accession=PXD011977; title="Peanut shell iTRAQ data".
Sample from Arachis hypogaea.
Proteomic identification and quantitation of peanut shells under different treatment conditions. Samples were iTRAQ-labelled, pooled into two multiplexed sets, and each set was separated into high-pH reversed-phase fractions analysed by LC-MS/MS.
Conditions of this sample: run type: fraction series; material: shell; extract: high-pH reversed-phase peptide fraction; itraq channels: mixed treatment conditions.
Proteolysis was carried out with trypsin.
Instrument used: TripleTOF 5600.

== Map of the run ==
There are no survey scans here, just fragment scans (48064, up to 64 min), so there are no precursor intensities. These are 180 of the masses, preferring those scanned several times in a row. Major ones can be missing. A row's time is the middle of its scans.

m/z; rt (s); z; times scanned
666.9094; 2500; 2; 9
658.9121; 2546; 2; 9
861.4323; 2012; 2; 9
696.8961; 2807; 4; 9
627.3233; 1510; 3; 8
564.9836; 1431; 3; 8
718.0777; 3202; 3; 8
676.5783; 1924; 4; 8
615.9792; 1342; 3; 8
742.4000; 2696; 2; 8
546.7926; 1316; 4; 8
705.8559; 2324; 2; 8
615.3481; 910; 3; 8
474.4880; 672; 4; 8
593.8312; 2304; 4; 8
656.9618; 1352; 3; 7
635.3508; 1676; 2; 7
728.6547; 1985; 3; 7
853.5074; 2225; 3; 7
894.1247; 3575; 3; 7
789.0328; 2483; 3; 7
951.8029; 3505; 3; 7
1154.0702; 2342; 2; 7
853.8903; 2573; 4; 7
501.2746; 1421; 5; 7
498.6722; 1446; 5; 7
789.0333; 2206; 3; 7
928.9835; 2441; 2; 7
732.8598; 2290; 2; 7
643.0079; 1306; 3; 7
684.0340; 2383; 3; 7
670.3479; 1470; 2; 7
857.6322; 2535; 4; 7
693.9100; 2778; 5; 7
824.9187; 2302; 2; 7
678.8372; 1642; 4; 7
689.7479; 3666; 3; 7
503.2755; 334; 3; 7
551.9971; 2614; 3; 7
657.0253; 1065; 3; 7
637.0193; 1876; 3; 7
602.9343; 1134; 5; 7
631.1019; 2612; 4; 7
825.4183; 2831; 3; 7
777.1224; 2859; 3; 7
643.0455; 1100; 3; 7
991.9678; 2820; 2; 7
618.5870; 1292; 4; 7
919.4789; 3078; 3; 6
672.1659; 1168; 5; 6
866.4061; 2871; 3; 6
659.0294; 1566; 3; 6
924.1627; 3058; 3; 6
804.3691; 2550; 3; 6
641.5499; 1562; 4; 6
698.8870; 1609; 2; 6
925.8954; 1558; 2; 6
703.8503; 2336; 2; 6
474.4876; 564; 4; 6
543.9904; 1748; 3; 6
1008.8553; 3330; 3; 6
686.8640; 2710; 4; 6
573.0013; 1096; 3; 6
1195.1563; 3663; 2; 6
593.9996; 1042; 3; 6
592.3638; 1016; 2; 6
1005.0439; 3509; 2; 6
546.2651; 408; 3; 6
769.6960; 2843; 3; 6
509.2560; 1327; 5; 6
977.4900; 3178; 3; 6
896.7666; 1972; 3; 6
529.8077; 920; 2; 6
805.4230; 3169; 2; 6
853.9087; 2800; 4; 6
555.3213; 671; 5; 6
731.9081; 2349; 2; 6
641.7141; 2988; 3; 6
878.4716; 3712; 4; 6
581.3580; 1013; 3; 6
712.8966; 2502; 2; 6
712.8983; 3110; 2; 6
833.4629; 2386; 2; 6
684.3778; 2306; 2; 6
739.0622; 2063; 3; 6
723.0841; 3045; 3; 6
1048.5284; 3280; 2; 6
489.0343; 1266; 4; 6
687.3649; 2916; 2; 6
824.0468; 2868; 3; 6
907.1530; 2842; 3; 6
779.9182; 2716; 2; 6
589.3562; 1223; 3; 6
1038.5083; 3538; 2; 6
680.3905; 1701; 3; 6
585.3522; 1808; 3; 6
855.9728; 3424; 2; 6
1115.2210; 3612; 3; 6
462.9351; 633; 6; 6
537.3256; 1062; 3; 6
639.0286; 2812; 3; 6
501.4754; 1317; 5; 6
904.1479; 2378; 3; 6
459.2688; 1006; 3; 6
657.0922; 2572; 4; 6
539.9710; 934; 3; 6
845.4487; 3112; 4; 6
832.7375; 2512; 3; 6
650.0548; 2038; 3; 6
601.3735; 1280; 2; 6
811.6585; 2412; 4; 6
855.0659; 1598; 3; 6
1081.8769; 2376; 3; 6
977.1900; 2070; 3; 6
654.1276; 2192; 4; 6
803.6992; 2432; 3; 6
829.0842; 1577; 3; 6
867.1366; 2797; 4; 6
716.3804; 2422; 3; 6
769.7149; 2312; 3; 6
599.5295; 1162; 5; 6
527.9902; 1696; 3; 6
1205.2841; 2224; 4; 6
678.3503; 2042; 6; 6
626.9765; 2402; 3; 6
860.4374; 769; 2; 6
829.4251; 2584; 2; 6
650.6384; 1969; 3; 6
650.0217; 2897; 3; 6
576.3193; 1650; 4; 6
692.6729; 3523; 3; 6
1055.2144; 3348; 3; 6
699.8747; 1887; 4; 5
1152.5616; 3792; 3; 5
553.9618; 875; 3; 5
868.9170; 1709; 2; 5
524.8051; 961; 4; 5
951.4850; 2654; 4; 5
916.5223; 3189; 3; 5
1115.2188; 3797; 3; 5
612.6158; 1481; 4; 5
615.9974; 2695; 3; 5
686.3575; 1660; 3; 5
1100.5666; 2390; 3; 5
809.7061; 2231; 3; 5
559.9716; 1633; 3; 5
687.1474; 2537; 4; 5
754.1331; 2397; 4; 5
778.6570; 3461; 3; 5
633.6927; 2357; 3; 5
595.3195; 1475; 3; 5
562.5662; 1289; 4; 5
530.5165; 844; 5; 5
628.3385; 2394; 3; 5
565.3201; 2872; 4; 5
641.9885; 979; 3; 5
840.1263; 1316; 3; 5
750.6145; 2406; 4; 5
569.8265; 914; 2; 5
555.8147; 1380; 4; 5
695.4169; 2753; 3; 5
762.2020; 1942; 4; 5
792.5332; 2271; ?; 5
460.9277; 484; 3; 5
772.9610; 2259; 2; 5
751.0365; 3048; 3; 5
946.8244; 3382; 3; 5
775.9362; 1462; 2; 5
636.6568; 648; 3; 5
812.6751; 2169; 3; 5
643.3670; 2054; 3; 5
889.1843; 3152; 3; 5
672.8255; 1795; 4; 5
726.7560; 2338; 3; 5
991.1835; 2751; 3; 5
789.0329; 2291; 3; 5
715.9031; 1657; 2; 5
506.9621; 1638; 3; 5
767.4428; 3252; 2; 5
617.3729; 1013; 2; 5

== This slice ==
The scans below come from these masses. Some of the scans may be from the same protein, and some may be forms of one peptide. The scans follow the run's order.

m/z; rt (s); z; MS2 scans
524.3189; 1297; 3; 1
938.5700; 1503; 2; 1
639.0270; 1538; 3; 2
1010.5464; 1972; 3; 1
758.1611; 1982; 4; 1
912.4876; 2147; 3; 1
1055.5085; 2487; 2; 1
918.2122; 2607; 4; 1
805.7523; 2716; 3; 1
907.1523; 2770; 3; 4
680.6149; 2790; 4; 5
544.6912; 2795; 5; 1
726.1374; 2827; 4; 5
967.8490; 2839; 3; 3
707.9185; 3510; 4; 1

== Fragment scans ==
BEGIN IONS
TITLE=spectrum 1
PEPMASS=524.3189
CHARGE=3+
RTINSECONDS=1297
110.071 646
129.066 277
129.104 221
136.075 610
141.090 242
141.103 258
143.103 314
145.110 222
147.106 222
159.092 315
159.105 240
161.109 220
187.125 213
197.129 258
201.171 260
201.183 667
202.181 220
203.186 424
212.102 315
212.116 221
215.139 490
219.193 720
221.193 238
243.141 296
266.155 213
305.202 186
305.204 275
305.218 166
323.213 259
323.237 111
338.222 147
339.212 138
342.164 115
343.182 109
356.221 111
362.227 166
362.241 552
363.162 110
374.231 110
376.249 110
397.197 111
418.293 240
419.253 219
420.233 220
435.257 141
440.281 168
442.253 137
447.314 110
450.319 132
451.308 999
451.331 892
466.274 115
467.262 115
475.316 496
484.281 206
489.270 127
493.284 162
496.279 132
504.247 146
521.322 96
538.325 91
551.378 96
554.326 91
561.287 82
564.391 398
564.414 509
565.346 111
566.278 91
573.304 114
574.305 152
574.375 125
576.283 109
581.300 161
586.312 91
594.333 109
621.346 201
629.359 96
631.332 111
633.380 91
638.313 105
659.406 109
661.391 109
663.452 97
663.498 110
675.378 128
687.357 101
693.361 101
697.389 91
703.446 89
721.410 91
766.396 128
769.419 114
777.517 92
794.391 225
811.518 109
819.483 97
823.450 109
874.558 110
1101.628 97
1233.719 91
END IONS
Assignments:
* 215.139 = a2
* 356.221 = b3
* 466.274 = b5-H2O
* 484.281 = b5
* 564.391 = y2
* 697.389 = b7
* 777.517 = y4
* 874.558 = y5
Assignment: EIIAGVNPNVIK[+304.2054] (prob. 60%); or other (prob. 40%)

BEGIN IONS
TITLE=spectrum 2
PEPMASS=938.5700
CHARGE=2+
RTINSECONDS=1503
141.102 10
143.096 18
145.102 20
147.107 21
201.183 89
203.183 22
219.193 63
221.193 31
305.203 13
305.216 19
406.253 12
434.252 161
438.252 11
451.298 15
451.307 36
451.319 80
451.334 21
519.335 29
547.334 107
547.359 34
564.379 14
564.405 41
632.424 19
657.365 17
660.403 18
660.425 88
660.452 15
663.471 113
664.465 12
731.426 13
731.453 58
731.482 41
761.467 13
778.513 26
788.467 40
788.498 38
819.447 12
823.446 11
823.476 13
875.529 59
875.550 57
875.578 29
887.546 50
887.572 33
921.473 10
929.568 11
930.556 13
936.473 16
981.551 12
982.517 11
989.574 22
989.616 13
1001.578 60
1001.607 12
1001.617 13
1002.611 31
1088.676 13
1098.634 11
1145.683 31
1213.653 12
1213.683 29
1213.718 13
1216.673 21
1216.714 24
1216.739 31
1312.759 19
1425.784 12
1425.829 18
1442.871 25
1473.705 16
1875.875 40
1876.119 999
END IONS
Assignments:
* 406.253 = a1
* 434.252 = b1
* 451.319 = y1
* 519.335 = a2
* 547.334 = b2
* 564.405 = y2
* 632.424 = a3
* 660.425 = b3
* 663.471 = y3
* 731.453 = b4
* 761.467 = y4-NH3
* 788.467 = b5
* 875.550 = y5
* 887.546 = b6
* 929.568 = precursor-H2O^2+
* 989.574 = y6
* 1001.607 = b7
* 1088.676 = y7
* 1098.634 = b8
* 1145.683 = y8
* 1213.683 = b9
* 1216.714 = y9
* 1312.759 = b10
* 1425.829 = b11
* 1442.871 = y11
Assignment: [+304.2054]-EIIAGVNPN[+0.9840]VIK[+304.2054] (prob. 98%)

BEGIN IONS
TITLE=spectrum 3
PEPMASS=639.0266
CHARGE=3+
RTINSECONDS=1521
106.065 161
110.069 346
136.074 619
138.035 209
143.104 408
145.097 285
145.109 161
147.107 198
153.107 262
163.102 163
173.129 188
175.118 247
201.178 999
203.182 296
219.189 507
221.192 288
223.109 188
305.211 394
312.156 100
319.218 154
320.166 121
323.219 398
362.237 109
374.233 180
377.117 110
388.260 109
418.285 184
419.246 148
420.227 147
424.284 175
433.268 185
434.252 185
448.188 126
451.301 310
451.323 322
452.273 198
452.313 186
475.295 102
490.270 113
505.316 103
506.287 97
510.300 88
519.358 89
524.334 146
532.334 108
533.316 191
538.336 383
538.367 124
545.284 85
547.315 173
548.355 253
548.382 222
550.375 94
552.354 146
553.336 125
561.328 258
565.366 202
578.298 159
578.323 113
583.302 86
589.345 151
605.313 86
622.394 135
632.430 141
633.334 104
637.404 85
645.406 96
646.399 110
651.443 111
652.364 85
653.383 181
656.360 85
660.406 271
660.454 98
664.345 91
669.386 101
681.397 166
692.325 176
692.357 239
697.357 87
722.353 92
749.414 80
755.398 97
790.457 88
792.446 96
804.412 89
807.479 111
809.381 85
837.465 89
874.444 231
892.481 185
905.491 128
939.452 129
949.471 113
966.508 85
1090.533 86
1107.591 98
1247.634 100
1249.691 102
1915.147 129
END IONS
Assignments: no assignments
Assignment: no confident match

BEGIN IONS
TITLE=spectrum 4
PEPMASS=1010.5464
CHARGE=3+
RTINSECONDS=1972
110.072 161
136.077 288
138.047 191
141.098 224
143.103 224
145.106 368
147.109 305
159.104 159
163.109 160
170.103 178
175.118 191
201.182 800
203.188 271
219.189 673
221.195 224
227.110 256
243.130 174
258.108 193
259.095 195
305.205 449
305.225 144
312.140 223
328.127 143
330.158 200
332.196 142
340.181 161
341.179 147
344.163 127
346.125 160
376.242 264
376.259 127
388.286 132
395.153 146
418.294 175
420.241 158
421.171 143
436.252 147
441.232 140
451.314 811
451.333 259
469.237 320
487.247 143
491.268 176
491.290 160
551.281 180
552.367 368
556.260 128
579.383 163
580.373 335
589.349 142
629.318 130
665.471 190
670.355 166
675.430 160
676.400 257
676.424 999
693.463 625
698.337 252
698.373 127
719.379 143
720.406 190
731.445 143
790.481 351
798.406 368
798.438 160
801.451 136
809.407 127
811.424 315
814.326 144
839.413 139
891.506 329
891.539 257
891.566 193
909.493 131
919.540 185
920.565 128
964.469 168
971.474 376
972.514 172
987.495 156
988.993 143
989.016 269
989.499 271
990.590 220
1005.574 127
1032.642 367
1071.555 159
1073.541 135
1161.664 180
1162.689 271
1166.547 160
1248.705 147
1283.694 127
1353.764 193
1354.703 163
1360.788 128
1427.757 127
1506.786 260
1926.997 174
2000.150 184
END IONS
Assignments:
* 136.077 = Y immonium
* 346.125 = internal-ESE
* 421.171 = internal-EYQ
* 451.314 = y1
* 556.260 = internal-PELES
* 579.383 = y2
* 580.373 = b2
* 665.471 = a3
* 676.424 = y3
* 693.463 = b3
* 790.481 = y4
* 891.506 = y5
* 919.540 = b5
* 990.590 = y6
* 1032.642 = b6
* 1161.664 = b7
* 1248.705 = b8
* 1360.788 = y9
* 1506.786 = b10
* 1926.997 = b13
Assignment: K[+304.2054]FLPELESEEYQELVTNPQK[+304.2054] (prob. 98%)

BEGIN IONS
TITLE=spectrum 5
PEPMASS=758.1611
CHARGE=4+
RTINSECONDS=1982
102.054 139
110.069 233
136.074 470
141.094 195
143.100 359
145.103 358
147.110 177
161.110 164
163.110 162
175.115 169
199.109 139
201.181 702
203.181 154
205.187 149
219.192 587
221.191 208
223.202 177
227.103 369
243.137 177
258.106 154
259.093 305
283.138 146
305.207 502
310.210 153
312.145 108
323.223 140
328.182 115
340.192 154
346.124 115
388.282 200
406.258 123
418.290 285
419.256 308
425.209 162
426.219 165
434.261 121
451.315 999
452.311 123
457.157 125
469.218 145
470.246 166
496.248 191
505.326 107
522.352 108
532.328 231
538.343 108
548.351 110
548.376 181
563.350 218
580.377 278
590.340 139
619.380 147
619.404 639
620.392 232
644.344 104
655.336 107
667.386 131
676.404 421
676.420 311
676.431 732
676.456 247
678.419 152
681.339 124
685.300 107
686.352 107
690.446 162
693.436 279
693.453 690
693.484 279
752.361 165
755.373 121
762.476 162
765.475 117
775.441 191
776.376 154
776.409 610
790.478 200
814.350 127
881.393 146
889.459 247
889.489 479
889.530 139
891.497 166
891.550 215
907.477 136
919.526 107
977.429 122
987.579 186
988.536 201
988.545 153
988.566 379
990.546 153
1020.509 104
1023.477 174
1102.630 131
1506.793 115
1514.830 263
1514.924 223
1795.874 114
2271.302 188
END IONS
The same neutral mass as scan 4, in a different charge state and at about the same time. Shared peaks include that scan's b2, b3, b10, y1, y3 and y4.
Assignments:
* 102.054 = E immonium
* 136.074 = Y immonium
* 451.315 = y1
* 563.350 = b2-NH3
* 580.377 = b2
* 676.431 = y3
* 693.453 = b3
* 790.478 = y4
* 1020.509 = b14^2+
* 1506.793 = b10
Assignment: K[+304.2054]FLPELESEEYQELVTNPQK[+304.2054] (prob. 85%); or other (prob. 15%)

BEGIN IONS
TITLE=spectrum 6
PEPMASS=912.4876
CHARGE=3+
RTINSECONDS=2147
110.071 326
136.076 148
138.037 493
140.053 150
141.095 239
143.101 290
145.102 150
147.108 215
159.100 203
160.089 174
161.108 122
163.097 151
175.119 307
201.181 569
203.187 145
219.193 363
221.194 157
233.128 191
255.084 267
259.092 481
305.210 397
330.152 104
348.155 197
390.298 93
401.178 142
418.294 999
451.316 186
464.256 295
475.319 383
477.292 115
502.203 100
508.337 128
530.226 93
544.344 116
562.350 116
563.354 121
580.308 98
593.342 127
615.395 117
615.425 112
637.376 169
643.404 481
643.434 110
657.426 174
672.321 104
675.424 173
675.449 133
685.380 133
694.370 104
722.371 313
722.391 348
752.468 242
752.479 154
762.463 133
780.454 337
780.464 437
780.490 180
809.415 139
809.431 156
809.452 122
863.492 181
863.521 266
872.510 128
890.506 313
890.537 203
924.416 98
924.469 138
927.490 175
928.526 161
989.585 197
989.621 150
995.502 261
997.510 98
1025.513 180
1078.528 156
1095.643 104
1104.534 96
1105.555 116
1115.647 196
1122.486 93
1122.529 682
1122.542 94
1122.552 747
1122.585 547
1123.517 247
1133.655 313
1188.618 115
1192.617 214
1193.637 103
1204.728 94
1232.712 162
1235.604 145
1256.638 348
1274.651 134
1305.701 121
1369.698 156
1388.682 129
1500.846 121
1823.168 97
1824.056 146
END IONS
Assignments:
* 110.071 = H immonium
* 136.076 = Y immonium
* 175.119 = y1
* 348.155 = internal-PYS
* 390.298 = a1
* 418.294 = b1
* 464.256 = b6^2+
* 475.319 = b2
* 593.342 = y5
* 643.404 = b4
* 694.370 = b10^2+
* 722.391 = y6
* 752.468 = a5
* 762.463 = b5-H2O
* 780.464 = b5
* 927.490 = b6
* 1104.534 = y10-H2O
* 1122.542 = y10
* 1122.552 = y20-NH3^2+
* 1235.604 = y11
* 1256.638 = b9-H2O
* 1274.651 = b9
* 1369.698 = b10-H2O
* 1500.846 = b11
Assignment: [+304.2054]-IGPAHM[+15.9949]PYSLLLPTSDEGLTFR (prob. 99%)

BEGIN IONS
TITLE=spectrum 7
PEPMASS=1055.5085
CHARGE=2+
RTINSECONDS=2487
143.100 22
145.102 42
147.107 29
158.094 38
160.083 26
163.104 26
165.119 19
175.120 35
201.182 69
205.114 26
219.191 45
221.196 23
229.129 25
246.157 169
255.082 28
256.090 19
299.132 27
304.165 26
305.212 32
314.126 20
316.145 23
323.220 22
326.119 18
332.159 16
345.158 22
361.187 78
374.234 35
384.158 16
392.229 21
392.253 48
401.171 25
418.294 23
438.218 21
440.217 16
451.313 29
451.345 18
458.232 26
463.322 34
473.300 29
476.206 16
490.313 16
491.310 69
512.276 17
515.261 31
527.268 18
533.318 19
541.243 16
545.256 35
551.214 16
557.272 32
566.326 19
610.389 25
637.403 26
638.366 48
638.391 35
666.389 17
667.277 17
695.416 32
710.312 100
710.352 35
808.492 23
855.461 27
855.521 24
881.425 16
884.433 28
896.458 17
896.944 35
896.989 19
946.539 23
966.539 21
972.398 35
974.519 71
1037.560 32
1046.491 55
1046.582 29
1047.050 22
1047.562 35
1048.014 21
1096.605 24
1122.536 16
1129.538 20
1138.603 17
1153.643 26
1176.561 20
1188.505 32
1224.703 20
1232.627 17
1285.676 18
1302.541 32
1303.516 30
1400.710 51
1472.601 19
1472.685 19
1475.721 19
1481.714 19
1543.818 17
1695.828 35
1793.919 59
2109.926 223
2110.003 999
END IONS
Assignments:
* 158.094 = y1-NH3
* 175.120 = y1
* 229.129 = y2-NH3
* 246.157 = y2
* 304.165 = internal-VFG
* 305.212 = tag ion
* 361.187 = y3
* 463.322 = a2
* 473.300 = b2-H2O
* 476.206 = y4
* 491.310 = b2
* 610.389 = a3
* 638.391 = b3
* 695.416 = b4
* 710.312 = y6
* 808.492 = b5
* 972.398 = y8
* 1046.491 = precursor-H2O^2+
* 1138.603 = b8
* 1285.676 = b9
* 1302.541 = y11
* 1400.710 = b10
* 1472.601 = y13
* 2110.003 = precursor
Assignment: [+304.2054]-SVFGLNSEFDSFDDAR (prob. 99%)

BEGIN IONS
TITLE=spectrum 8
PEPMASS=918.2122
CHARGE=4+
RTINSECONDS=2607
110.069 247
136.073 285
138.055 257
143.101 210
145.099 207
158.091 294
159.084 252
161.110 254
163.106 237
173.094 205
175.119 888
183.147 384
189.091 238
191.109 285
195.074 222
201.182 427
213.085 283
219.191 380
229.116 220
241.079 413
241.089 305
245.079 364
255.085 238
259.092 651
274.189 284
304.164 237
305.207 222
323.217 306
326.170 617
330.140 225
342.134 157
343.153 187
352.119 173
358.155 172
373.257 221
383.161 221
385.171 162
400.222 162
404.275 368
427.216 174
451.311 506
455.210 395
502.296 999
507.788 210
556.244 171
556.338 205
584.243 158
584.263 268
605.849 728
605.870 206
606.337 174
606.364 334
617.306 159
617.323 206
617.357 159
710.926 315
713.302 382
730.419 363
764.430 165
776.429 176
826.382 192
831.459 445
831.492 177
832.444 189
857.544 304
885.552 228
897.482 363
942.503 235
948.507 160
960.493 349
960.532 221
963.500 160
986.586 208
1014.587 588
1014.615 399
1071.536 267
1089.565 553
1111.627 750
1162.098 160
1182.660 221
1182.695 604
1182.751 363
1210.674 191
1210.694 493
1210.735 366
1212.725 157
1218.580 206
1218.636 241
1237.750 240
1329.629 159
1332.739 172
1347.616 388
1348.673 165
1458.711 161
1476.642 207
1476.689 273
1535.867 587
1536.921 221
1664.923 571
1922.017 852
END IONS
Assignments:
* 158.091 = y1-NH3
* 175.119 = y1
* 274.189 = y2
* 326.170 = internal-EPV
* 373.257 = y3
* 404.275 = b1
* 455.210 = internal-EPVE
* 502.296 = y4
* 605.849 = b8^2+
* 617.323 = y5
* 710.926 = b10^2+
* 730.419 = y6
* 831.459 = y7
* 857.544 = a5
* 885.552 = b5
* 897.482 = b13^2+
* 942.503 = y8-H2O
* 960.493 = y8
* 986.586 = a6
* 1014.587 = b6
* 1071.536 = y9-H2O
* 1111.627 = b7
* 1162.098 = b18^2+
* 1210.694 = b8
* 1218.580 = y10
* 1329.629 = y11-H2O
* 1347.616 = y11
* 1476.689 = y12
* 1535.867 = b11
* 1664.923 = b12
Assignment: [+304.2054]-VREPVEPVPLDEEEISAEEEEETIDEVVR (prob. 99%)

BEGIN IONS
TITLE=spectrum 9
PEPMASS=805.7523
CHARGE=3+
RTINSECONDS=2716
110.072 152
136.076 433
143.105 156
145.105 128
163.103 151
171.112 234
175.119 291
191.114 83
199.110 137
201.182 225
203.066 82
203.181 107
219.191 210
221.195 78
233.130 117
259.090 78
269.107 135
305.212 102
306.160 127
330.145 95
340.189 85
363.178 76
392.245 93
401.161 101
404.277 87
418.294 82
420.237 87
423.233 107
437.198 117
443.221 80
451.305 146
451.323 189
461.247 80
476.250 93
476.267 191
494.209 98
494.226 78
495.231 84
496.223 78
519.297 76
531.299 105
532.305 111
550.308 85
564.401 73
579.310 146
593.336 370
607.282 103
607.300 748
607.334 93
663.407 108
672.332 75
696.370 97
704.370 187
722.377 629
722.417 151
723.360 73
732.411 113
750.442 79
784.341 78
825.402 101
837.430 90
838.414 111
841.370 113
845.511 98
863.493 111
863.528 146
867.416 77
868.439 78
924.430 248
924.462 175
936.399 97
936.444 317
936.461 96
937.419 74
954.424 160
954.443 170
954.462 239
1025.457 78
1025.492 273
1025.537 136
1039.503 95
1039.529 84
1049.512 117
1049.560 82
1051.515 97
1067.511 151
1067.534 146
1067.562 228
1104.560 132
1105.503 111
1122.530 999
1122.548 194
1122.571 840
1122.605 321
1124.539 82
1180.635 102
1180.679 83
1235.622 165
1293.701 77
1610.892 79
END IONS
Relative to scan 6, the neutral mass is about 320.21 Da lighter. The peaks in common include that scan's y1, y5, y6, y10 and y11. Moved by the same mass: that scan's b9 to 954.443, b11 to 1180.635.
Assignments:
* 110.072 = H immonium
* 136.076 = Y immonium
* 171.112 = b2
* 175.119 = y1
* 363.178 = internal-GPAH
* 423.233 = y3
* 437.198 = internal-PAHM
* 476.267 = b5
* 519.297 = y4-NH3
* 593.336 = y5
* 607.300 = b6
* 704.370 = y6-H2O
* 722.377 = y6
* 838.414 = b16-H2O^2+
* 867.416 = b8
* 924.430 = y8
* 936.444 = b9-H2O
* 954.443 = b9
* 1025.492 = y9
* 1039.529 = a10
* 1049.512 = b10-H2O
* 1067.534 = b10
* 1105.503 = y10-NH3
* 1122.548 = y10
* 1180.635 = b11
* 1235.622 = y11
* 1293.701 = b12
Assignment: IGPAHMPYSLLLPTSDEGLTFR (prob. 99%)

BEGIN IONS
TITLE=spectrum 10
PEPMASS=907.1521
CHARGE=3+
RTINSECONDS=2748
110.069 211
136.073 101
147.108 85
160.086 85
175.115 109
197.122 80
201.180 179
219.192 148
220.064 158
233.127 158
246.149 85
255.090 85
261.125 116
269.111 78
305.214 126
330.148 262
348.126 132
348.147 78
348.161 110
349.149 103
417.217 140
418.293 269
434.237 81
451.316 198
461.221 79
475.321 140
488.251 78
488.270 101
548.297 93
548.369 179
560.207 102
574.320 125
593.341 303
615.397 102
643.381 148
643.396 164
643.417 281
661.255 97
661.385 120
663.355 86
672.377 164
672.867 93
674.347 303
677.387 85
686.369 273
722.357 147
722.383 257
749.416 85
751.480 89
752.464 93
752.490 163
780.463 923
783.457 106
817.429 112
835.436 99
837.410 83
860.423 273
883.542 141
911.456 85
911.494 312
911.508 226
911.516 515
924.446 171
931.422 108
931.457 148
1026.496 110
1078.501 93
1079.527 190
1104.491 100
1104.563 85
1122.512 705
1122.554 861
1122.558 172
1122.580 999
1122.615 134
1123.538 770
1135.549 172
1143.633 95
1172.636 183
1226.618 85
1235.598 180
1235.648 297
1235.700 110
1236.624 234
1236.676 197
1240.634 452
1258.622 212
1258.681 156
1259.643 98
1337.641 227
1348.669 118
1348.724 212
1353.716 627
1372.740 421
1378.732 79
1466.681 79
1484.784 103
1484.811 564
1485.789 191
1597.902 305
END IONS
Against scan 9, this peptide measures about 304.20 Da heavier. The peaks in common include scan 9's y5, y6, y8, y10 and y11. Moved by the same mass: that scan's b2 to 475.321, b5 to 780.463, b6 to 911.508, b11 to 1484.811, b12 to 1597.902.
Assignments:
* 110.069 = H immonium
* 136.073 = Y immonium
* 305.214 = tag ion
* 418.293 = b1
* 475.321 = b2
* 574.320 = internal-PYSLL
* 593.341 = y5
* 643.417 = b4
* 686.369 = b10^2+
* 722.383 = y6
* 780.463 = b5
* 837.410 = y7
* 911.508 = b6
* 924.446 = y8
* 1122.554 = y10
* 1235.648 = y11
* 1240.634 = b9-H2O
* 1348.724 = y12
* 1353.716 = b10-H2O
* 1484.811 = b11
* 1597.902 = b12
Assignment: [+304.2054]-IGPAHMPYSLLLPTSDEGLTFR (prob. 99%)

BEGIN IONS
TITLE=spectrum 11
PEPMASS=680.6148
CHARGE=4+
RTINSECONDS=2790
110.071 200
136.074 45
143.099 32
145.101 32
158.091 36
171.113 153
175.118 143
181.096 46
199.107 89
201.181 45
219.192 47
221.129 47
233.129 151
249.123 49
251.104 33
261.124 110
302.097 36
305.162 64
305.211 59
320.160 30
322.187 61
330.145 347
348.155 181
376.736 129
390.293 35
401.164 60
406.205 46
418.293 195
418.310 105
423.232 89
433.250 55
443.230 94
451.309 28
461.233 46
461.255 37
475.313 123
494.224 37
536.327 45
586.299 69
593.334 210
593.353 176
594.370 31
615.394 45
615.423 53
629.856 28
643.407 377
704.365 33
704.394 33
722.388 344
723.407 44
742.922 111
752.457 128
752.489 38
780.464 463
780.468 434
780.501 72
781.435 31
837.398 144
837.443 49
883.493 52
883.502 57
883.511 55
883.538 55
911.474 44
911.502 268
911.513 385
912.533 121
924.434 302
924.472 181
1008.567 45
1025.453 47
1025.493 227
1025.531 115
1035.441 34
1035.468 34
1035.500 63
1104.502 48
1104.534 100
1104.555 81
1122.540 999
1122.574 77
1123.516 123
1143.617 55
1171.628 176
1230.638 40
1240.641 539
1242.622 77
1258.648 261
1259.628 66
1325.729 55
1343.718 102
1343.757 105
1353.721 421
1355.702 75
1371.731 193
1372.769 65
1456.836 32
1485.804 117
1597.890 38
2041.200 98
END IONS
Same neutral mass as scan 10, in a different charge state. Shared peaks include scan 10's b5, b6, b12, y5, y6, y7, y8 and y10.
Assignments:
* 110.071 = H immonium
* 136.074 = Y immonium
* 158.091 = y1-NH3
* 171.113 = internal-GL
* 175.118 = y1
* 181.096 = internal-PT-H2O
* 199.107 = internal-PT
* 221.129 = internal-TF-CO
* 233.129 = internal-PY-CO
* 249.123 = internal-TF
* 251.104 = internal-YS
* 261.124 = internal-PY
* 302.097 = internal-DEG
* 305.162 = y2-NH3
* 305.211 = tag ion
* 322.187 = y2
* 330.145 = internal-PYS-H2O
* 348.155 = internal-PYS
* 401.164 = internal-PTSD
* 406.205 = y3-NH3
* 418.293 = b1
* 423.232 = y3
* 475.313 = b2
* 536.327 = y4
* 593.334 = y5
* 643.407 = b4
* 704.365 = y6-H2O
* 722.388 = y6
* 742.922 = b11^2+
* 780.468 = b5
* 837.398 = y7
* 883.511 = a6
* 911.513 = b6
* 924.434 = y8
* 1008.567 = b7
* 1025.493 = y9
* 1104.534 = y10-H2O
* 1122.540 = y10
* 1171.628 = b8
* 1240.641 = b9-H2O
* 1258.648 = b9
* 1353.721 = b10-H2O
* 1371.731 = b10
* 1597.890 = b12
Assignment: [+304.2054]-IGPAHMPYSLLLPTSDEGLTFR (prob. 99%)

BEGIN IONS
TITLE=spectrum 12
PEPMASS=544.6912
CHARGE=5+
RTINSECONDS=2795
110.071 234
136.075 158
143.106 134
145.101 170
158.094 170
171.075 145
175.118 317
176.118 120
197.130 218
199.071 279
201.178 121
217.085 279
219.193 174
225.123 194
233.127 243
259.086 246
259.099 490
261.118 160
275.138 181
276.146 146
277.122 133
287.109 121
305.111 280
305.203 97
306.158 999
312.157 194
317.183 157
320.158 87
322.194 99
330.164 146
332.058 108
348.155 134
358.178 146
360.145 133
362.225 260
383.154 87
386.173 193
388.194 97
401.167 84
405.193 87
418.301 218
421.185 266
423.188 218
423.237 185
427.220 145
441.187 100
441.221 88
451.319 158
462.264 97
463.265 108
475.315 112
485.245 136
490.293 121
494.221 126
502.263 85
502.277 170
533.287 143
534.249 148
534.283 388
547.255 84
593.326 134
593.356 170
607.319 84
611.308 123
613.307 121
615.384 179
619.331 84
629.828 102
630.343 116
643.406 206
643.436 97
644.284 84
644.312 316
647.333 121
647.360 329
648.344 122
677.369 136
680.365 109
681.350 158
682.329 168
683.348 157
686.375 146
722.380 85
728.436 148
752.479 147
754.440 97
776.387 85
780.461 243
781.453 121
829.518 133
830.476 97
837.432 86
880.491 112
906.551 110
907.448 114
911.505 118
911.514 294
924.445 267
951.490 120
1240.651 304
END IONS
The same neutral mass as scan 11, at another charge and at about the same time. Shared peaks include scan 11's b4, b5, b6, y1, y2, y3, y6 and y8.
Assignments:
* 110.071 = H immonium
* 136.075 = Y immonium
* 158.094 = y1-NH3
* 175.118 = y1
* 322.194 = y2
* 418.301 = b1
* 423.237 = y3
* 475.315 = b2
* 629.828 = b9^2+
* 643.406 = b4
* 677.369 = b10-H2O^2+
* 686.375 = b10^2+
* 722.380 = y6
* 780.461 = b5
* 911.505 = b6
* 924.445 = y8
* 1240.651 = b9-H2O
Assignment: [+304.2054]-IGPAHMPYSLLLPTSDEGLTFR (prob. 99%)

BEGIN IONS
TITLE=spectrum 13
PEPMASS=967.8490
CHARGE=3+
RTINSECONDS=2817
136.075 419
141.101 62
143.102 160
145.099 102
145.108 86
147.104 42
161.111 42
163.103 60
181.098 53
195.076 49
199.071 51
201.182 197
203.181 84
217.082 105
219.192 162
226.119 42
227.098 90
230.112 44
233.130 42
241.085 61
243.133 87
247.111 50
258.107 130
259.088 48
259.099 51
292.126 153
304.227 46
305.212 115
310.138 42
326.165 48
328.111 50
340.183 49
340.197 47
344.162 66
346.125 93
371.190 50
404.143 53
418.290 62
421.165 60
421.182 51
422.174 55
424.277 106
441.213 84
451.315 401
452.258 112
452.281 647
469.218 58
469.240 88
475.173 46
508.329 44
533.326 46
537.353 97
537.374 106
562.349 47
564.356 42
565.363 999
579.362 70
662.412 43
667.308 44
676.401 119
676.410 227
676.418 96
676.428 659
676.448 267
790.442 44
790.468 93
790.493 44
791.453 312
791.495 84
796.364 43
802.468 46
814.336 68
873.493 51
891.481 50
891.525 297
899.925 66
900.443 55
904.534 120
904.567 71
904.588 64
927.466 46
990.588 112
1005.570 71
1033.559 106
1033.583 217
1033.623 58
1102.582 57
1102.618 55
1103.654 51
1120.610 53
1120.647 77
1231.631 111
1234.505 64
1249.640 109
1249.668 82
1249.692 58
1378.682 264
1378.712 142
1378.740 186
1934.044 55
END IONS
Relative to scan 5, the neutral mass is about 128.09 Da lighter. Shared peaks include that scan's y1, y3 and y4. Shifted by that mass: scan 5's b2 to 452.281 (b1 here), b3 to 565.363 (b2 here), b10 to 1378.712 (b9 here).
Assignments:
* 136.075 = Y immonium
* 199.071 = internal-ES-H2O
* 217.082 = internal-ES
* 226.119 = internal-PQ
* 230.112 = internal-QE-CO
* 243.133 = internal-EL
* 258.107 = internal-QE
* 292.126 = internal-YQ
* 305.212 = tag ion
* 328.111 = internal-ESE-H2O
* 340.183 = internal-LPE
* 346.125 = internal-ESE
* 371.190 = internal-QEL
* 451.315 = y1
* 452.281 = b1
* 537.374 = a2
* 562.349 = y2-NH3
* 565.363 = b2
* 662.412 = b3
* 676.428 = y3
* 790.468 = y4
* 791.453 = b4
* 873.493 = y5-H2O
* 891.481 = y12^2+
* 891.525 = y5
* 904.534 = b5
* 990.588 = y6
* 1033.583 = b6
* 1102.618 = b7-H2O
* 1103.654 = y7
* 1120.610 = b7
* 1231.631 = b8-H2O
* 1249.668 = b8
* 1378.712 = b9
Assignment: [+304.2054]-FLPELESEEYQELVTNPQK[+304.2054] (prob. 99%)

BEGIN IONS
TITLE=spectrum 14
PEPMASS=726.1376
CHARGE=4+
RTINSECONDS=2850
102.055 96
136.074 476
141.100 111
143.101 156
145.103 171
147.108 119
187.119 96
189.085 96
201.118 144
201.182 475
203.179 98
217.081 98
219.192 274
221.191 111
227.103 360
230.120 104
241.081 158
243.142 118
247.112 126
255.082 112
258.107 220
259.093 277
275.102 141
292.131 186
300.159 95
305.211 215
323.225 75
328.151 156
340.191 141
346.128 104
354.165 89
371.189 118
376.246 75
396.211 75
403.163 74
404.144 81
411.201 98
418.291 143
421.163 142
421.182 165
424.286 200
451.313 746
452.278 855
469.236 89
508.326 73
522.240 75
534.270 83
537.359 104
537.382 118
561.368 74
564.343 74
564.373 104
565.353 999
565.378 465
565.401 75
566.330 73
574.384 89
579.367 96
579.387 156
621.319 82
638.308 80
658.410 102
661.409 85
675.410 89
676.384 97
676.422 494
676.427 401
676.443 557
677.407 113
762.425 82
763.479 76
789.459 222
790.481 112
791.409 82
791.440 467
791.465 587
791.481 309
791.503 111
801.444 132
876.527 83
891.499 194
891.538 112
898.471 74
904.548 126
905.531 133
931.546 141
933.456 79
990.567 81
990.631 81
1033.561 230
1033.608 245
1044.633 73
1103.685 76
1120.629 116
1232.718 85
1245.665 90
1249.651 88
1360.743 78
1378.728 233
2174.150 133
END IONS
The same neutral mass as scan 13, at another charge. Shared peaks include scan 13's b5, b7, b8, b9, y1, y3, y4 and y5.
Assignments:
* 102.055 = E immonium
* 136.074 = Y immonium
* 305.211 = tag ion
* 346.128 = internal-ESE
* 424.286 = a1
* 451.313 = y1
* 452.278 = b1
* 561.368 = y2-H2O
* 579.367 = y2
* 676.427 = y3
* 762.425 = y10^2+
* 790.481 = y4
* 791.465 = b4
* 891.538 = y5
* 904.548 = b5
* 1033.608 = b6
* 1103.685 = y7
* 1120.629 = b7
* 1232.718 = y8
* 1249.651 = b8
* 1378.728 = b9
Assignment: [+304.2054]-FLPELESEEYQELVTNPQK[+304.2054] (prob. 99%)

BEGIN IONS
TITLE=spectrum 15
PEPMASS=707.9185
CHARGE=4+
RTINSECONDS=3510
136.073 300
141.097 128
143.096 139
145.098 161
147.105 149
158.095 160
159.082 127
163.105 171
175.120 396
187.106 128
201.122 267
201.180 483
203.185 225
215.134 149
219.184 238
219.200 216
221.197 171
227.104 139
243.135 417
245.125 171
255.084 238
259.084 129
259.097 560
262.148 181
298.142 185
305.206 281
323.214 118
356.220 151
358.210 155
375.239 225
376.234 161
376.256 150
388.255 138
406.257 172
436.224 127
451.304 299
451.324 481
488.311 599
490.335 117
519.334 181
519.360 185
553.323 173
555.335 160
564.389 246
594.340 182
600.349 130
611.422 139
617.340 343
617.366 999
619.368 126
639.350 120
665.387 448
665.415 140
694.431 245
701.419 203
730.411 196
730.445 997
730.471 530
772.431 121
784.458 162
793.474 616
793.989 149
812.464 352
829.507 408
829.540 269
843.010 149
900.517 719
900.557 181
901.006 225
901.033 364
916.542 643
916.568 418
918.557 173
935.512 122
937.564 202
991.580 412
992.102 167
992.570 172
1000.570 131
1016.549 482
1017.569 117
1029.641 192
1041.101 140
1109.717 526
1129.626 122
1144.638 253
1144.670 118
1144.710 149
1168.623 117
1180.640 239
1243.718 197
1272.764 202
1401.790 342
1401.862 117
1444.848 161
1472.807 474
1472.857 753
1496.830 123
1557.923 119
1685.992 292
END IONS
Assignments:
* 136.073 = Y immonium
* 158.095 = y1-NH3
* 175.120 = y1
* 245.125 = y2-NH3
* 262.148 = y2
* 356.220 = internal-IEI
* 358.210 = y3-NH3
* 375.239 = y3
* 406.257 = b1
* 488.311 = y4
* 617.366 = y5
* 701.419 = b7^2+
* 730.445 = y6
* 784.458 = b9-H2O^2+
* 793.474 = b9^2+
* 829.507 = y7
* 843.010 = b10^2+
* 900.517 = b11^2+
* 916.542 = y8
* 991.580 = b13-H2O^2+
* 1000.570 = b13^2+
* 1029.641 = y9
* 1041.101 = b14-H2O^2+
* 1109.717 = b5
* 1144.670 = y10
* 1243.718 = y11
* 1272.764 = b6
* 1472.857 = b8
Assignment: [+304.2054]-TITGK[+304.2054]YEALVDISVIEILSR (prob. 99%)

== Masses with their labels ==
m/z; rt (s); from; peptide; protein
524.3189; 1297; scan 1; EIIAGVNPNVIK[+304.2054] (uncertain); Lipoxygenase (A0A445BMH5), if the peptide is right
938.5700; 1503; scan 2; [+304.2054]-EIIAGVNPN[+0.9840]VIK[+304.2054]; Lipoxygenase (A0A445BMH5)
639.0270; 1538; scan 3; unlabelled; -
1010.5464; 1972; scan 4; K[+304.2054]FLPELESEEYQELVTNPQK[+304.2054]; Lipoxygenase (A0A445BMH5)
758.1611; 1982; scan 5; K[+304.2054]FLPELESEEYQELVTNPQK[+304.2054]; Lipoxygenase (A0A445BMH5)
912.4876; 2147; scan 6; [+304.2054]-IGPAHM[+15.9949]PYSLLLPTSDEGLTFR; Lipoxygenase (A0A445BMH5)
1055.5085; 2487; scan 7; [+304.2054]-SVFGLNSEFDSFDDAR; Lipoxygenase (A0A445BMH5)
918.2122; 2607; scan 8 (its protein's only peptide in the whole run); [+304.2054]-VREPVEPVPLDEEEISAEEEEETIDEVVR; Sigma 54 modulation/S30EA ribosomal protein C-terminal domain-containing protein (A0A445B6D1) (rests on one peptide)
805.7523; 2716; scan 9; IGPAHMPYSLLLPTSDEGLTFR; Lipoxygenase (A0A445BMH5)
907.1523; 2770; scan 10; [+304.2054]-IGPAHMPYSLLLPTSDEGLTFR; Lipoxygenase (A0A445BMH5)
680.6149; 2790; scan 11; [+304.2054]-IGPAHMPYSLLLPTSDEGLTFR; Lipoxygenase (A0A445BMH5)
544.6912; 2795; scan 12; [+304.2054]-IGPAHMPYSLLLPTSDEGLTFR; Lipoxygenase (A0A445BMH5)
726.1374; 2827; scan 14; [+304.2054]-FLPELESEEYQELVTNPQK[+304.2054]; Lipoxygenase (A0A445BMH5)
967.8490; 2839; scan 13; [+304.2054]-FLPELESEEYQELVTNPQK[+304.2054]; Lipoxygenase (A0A445BMH5)
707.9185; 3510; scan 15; [+304.2054]-TITGK[+304.2054]YEALVDISVIEILSR; Lipoxygenase (A0A445BMH5)

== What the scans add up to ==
- Scans 2, 4, 5, 6, 7, 9, 10, 11, 12, 13, 14 and 15: 6 peptides of Lipoxygenase (Ahy_A09g045487, A0A445BMH5). These scans cover residues 302-317, 376-387, 742-761, 766-785 and 838-859 of its 867 residues. Scan 1 may belong here too.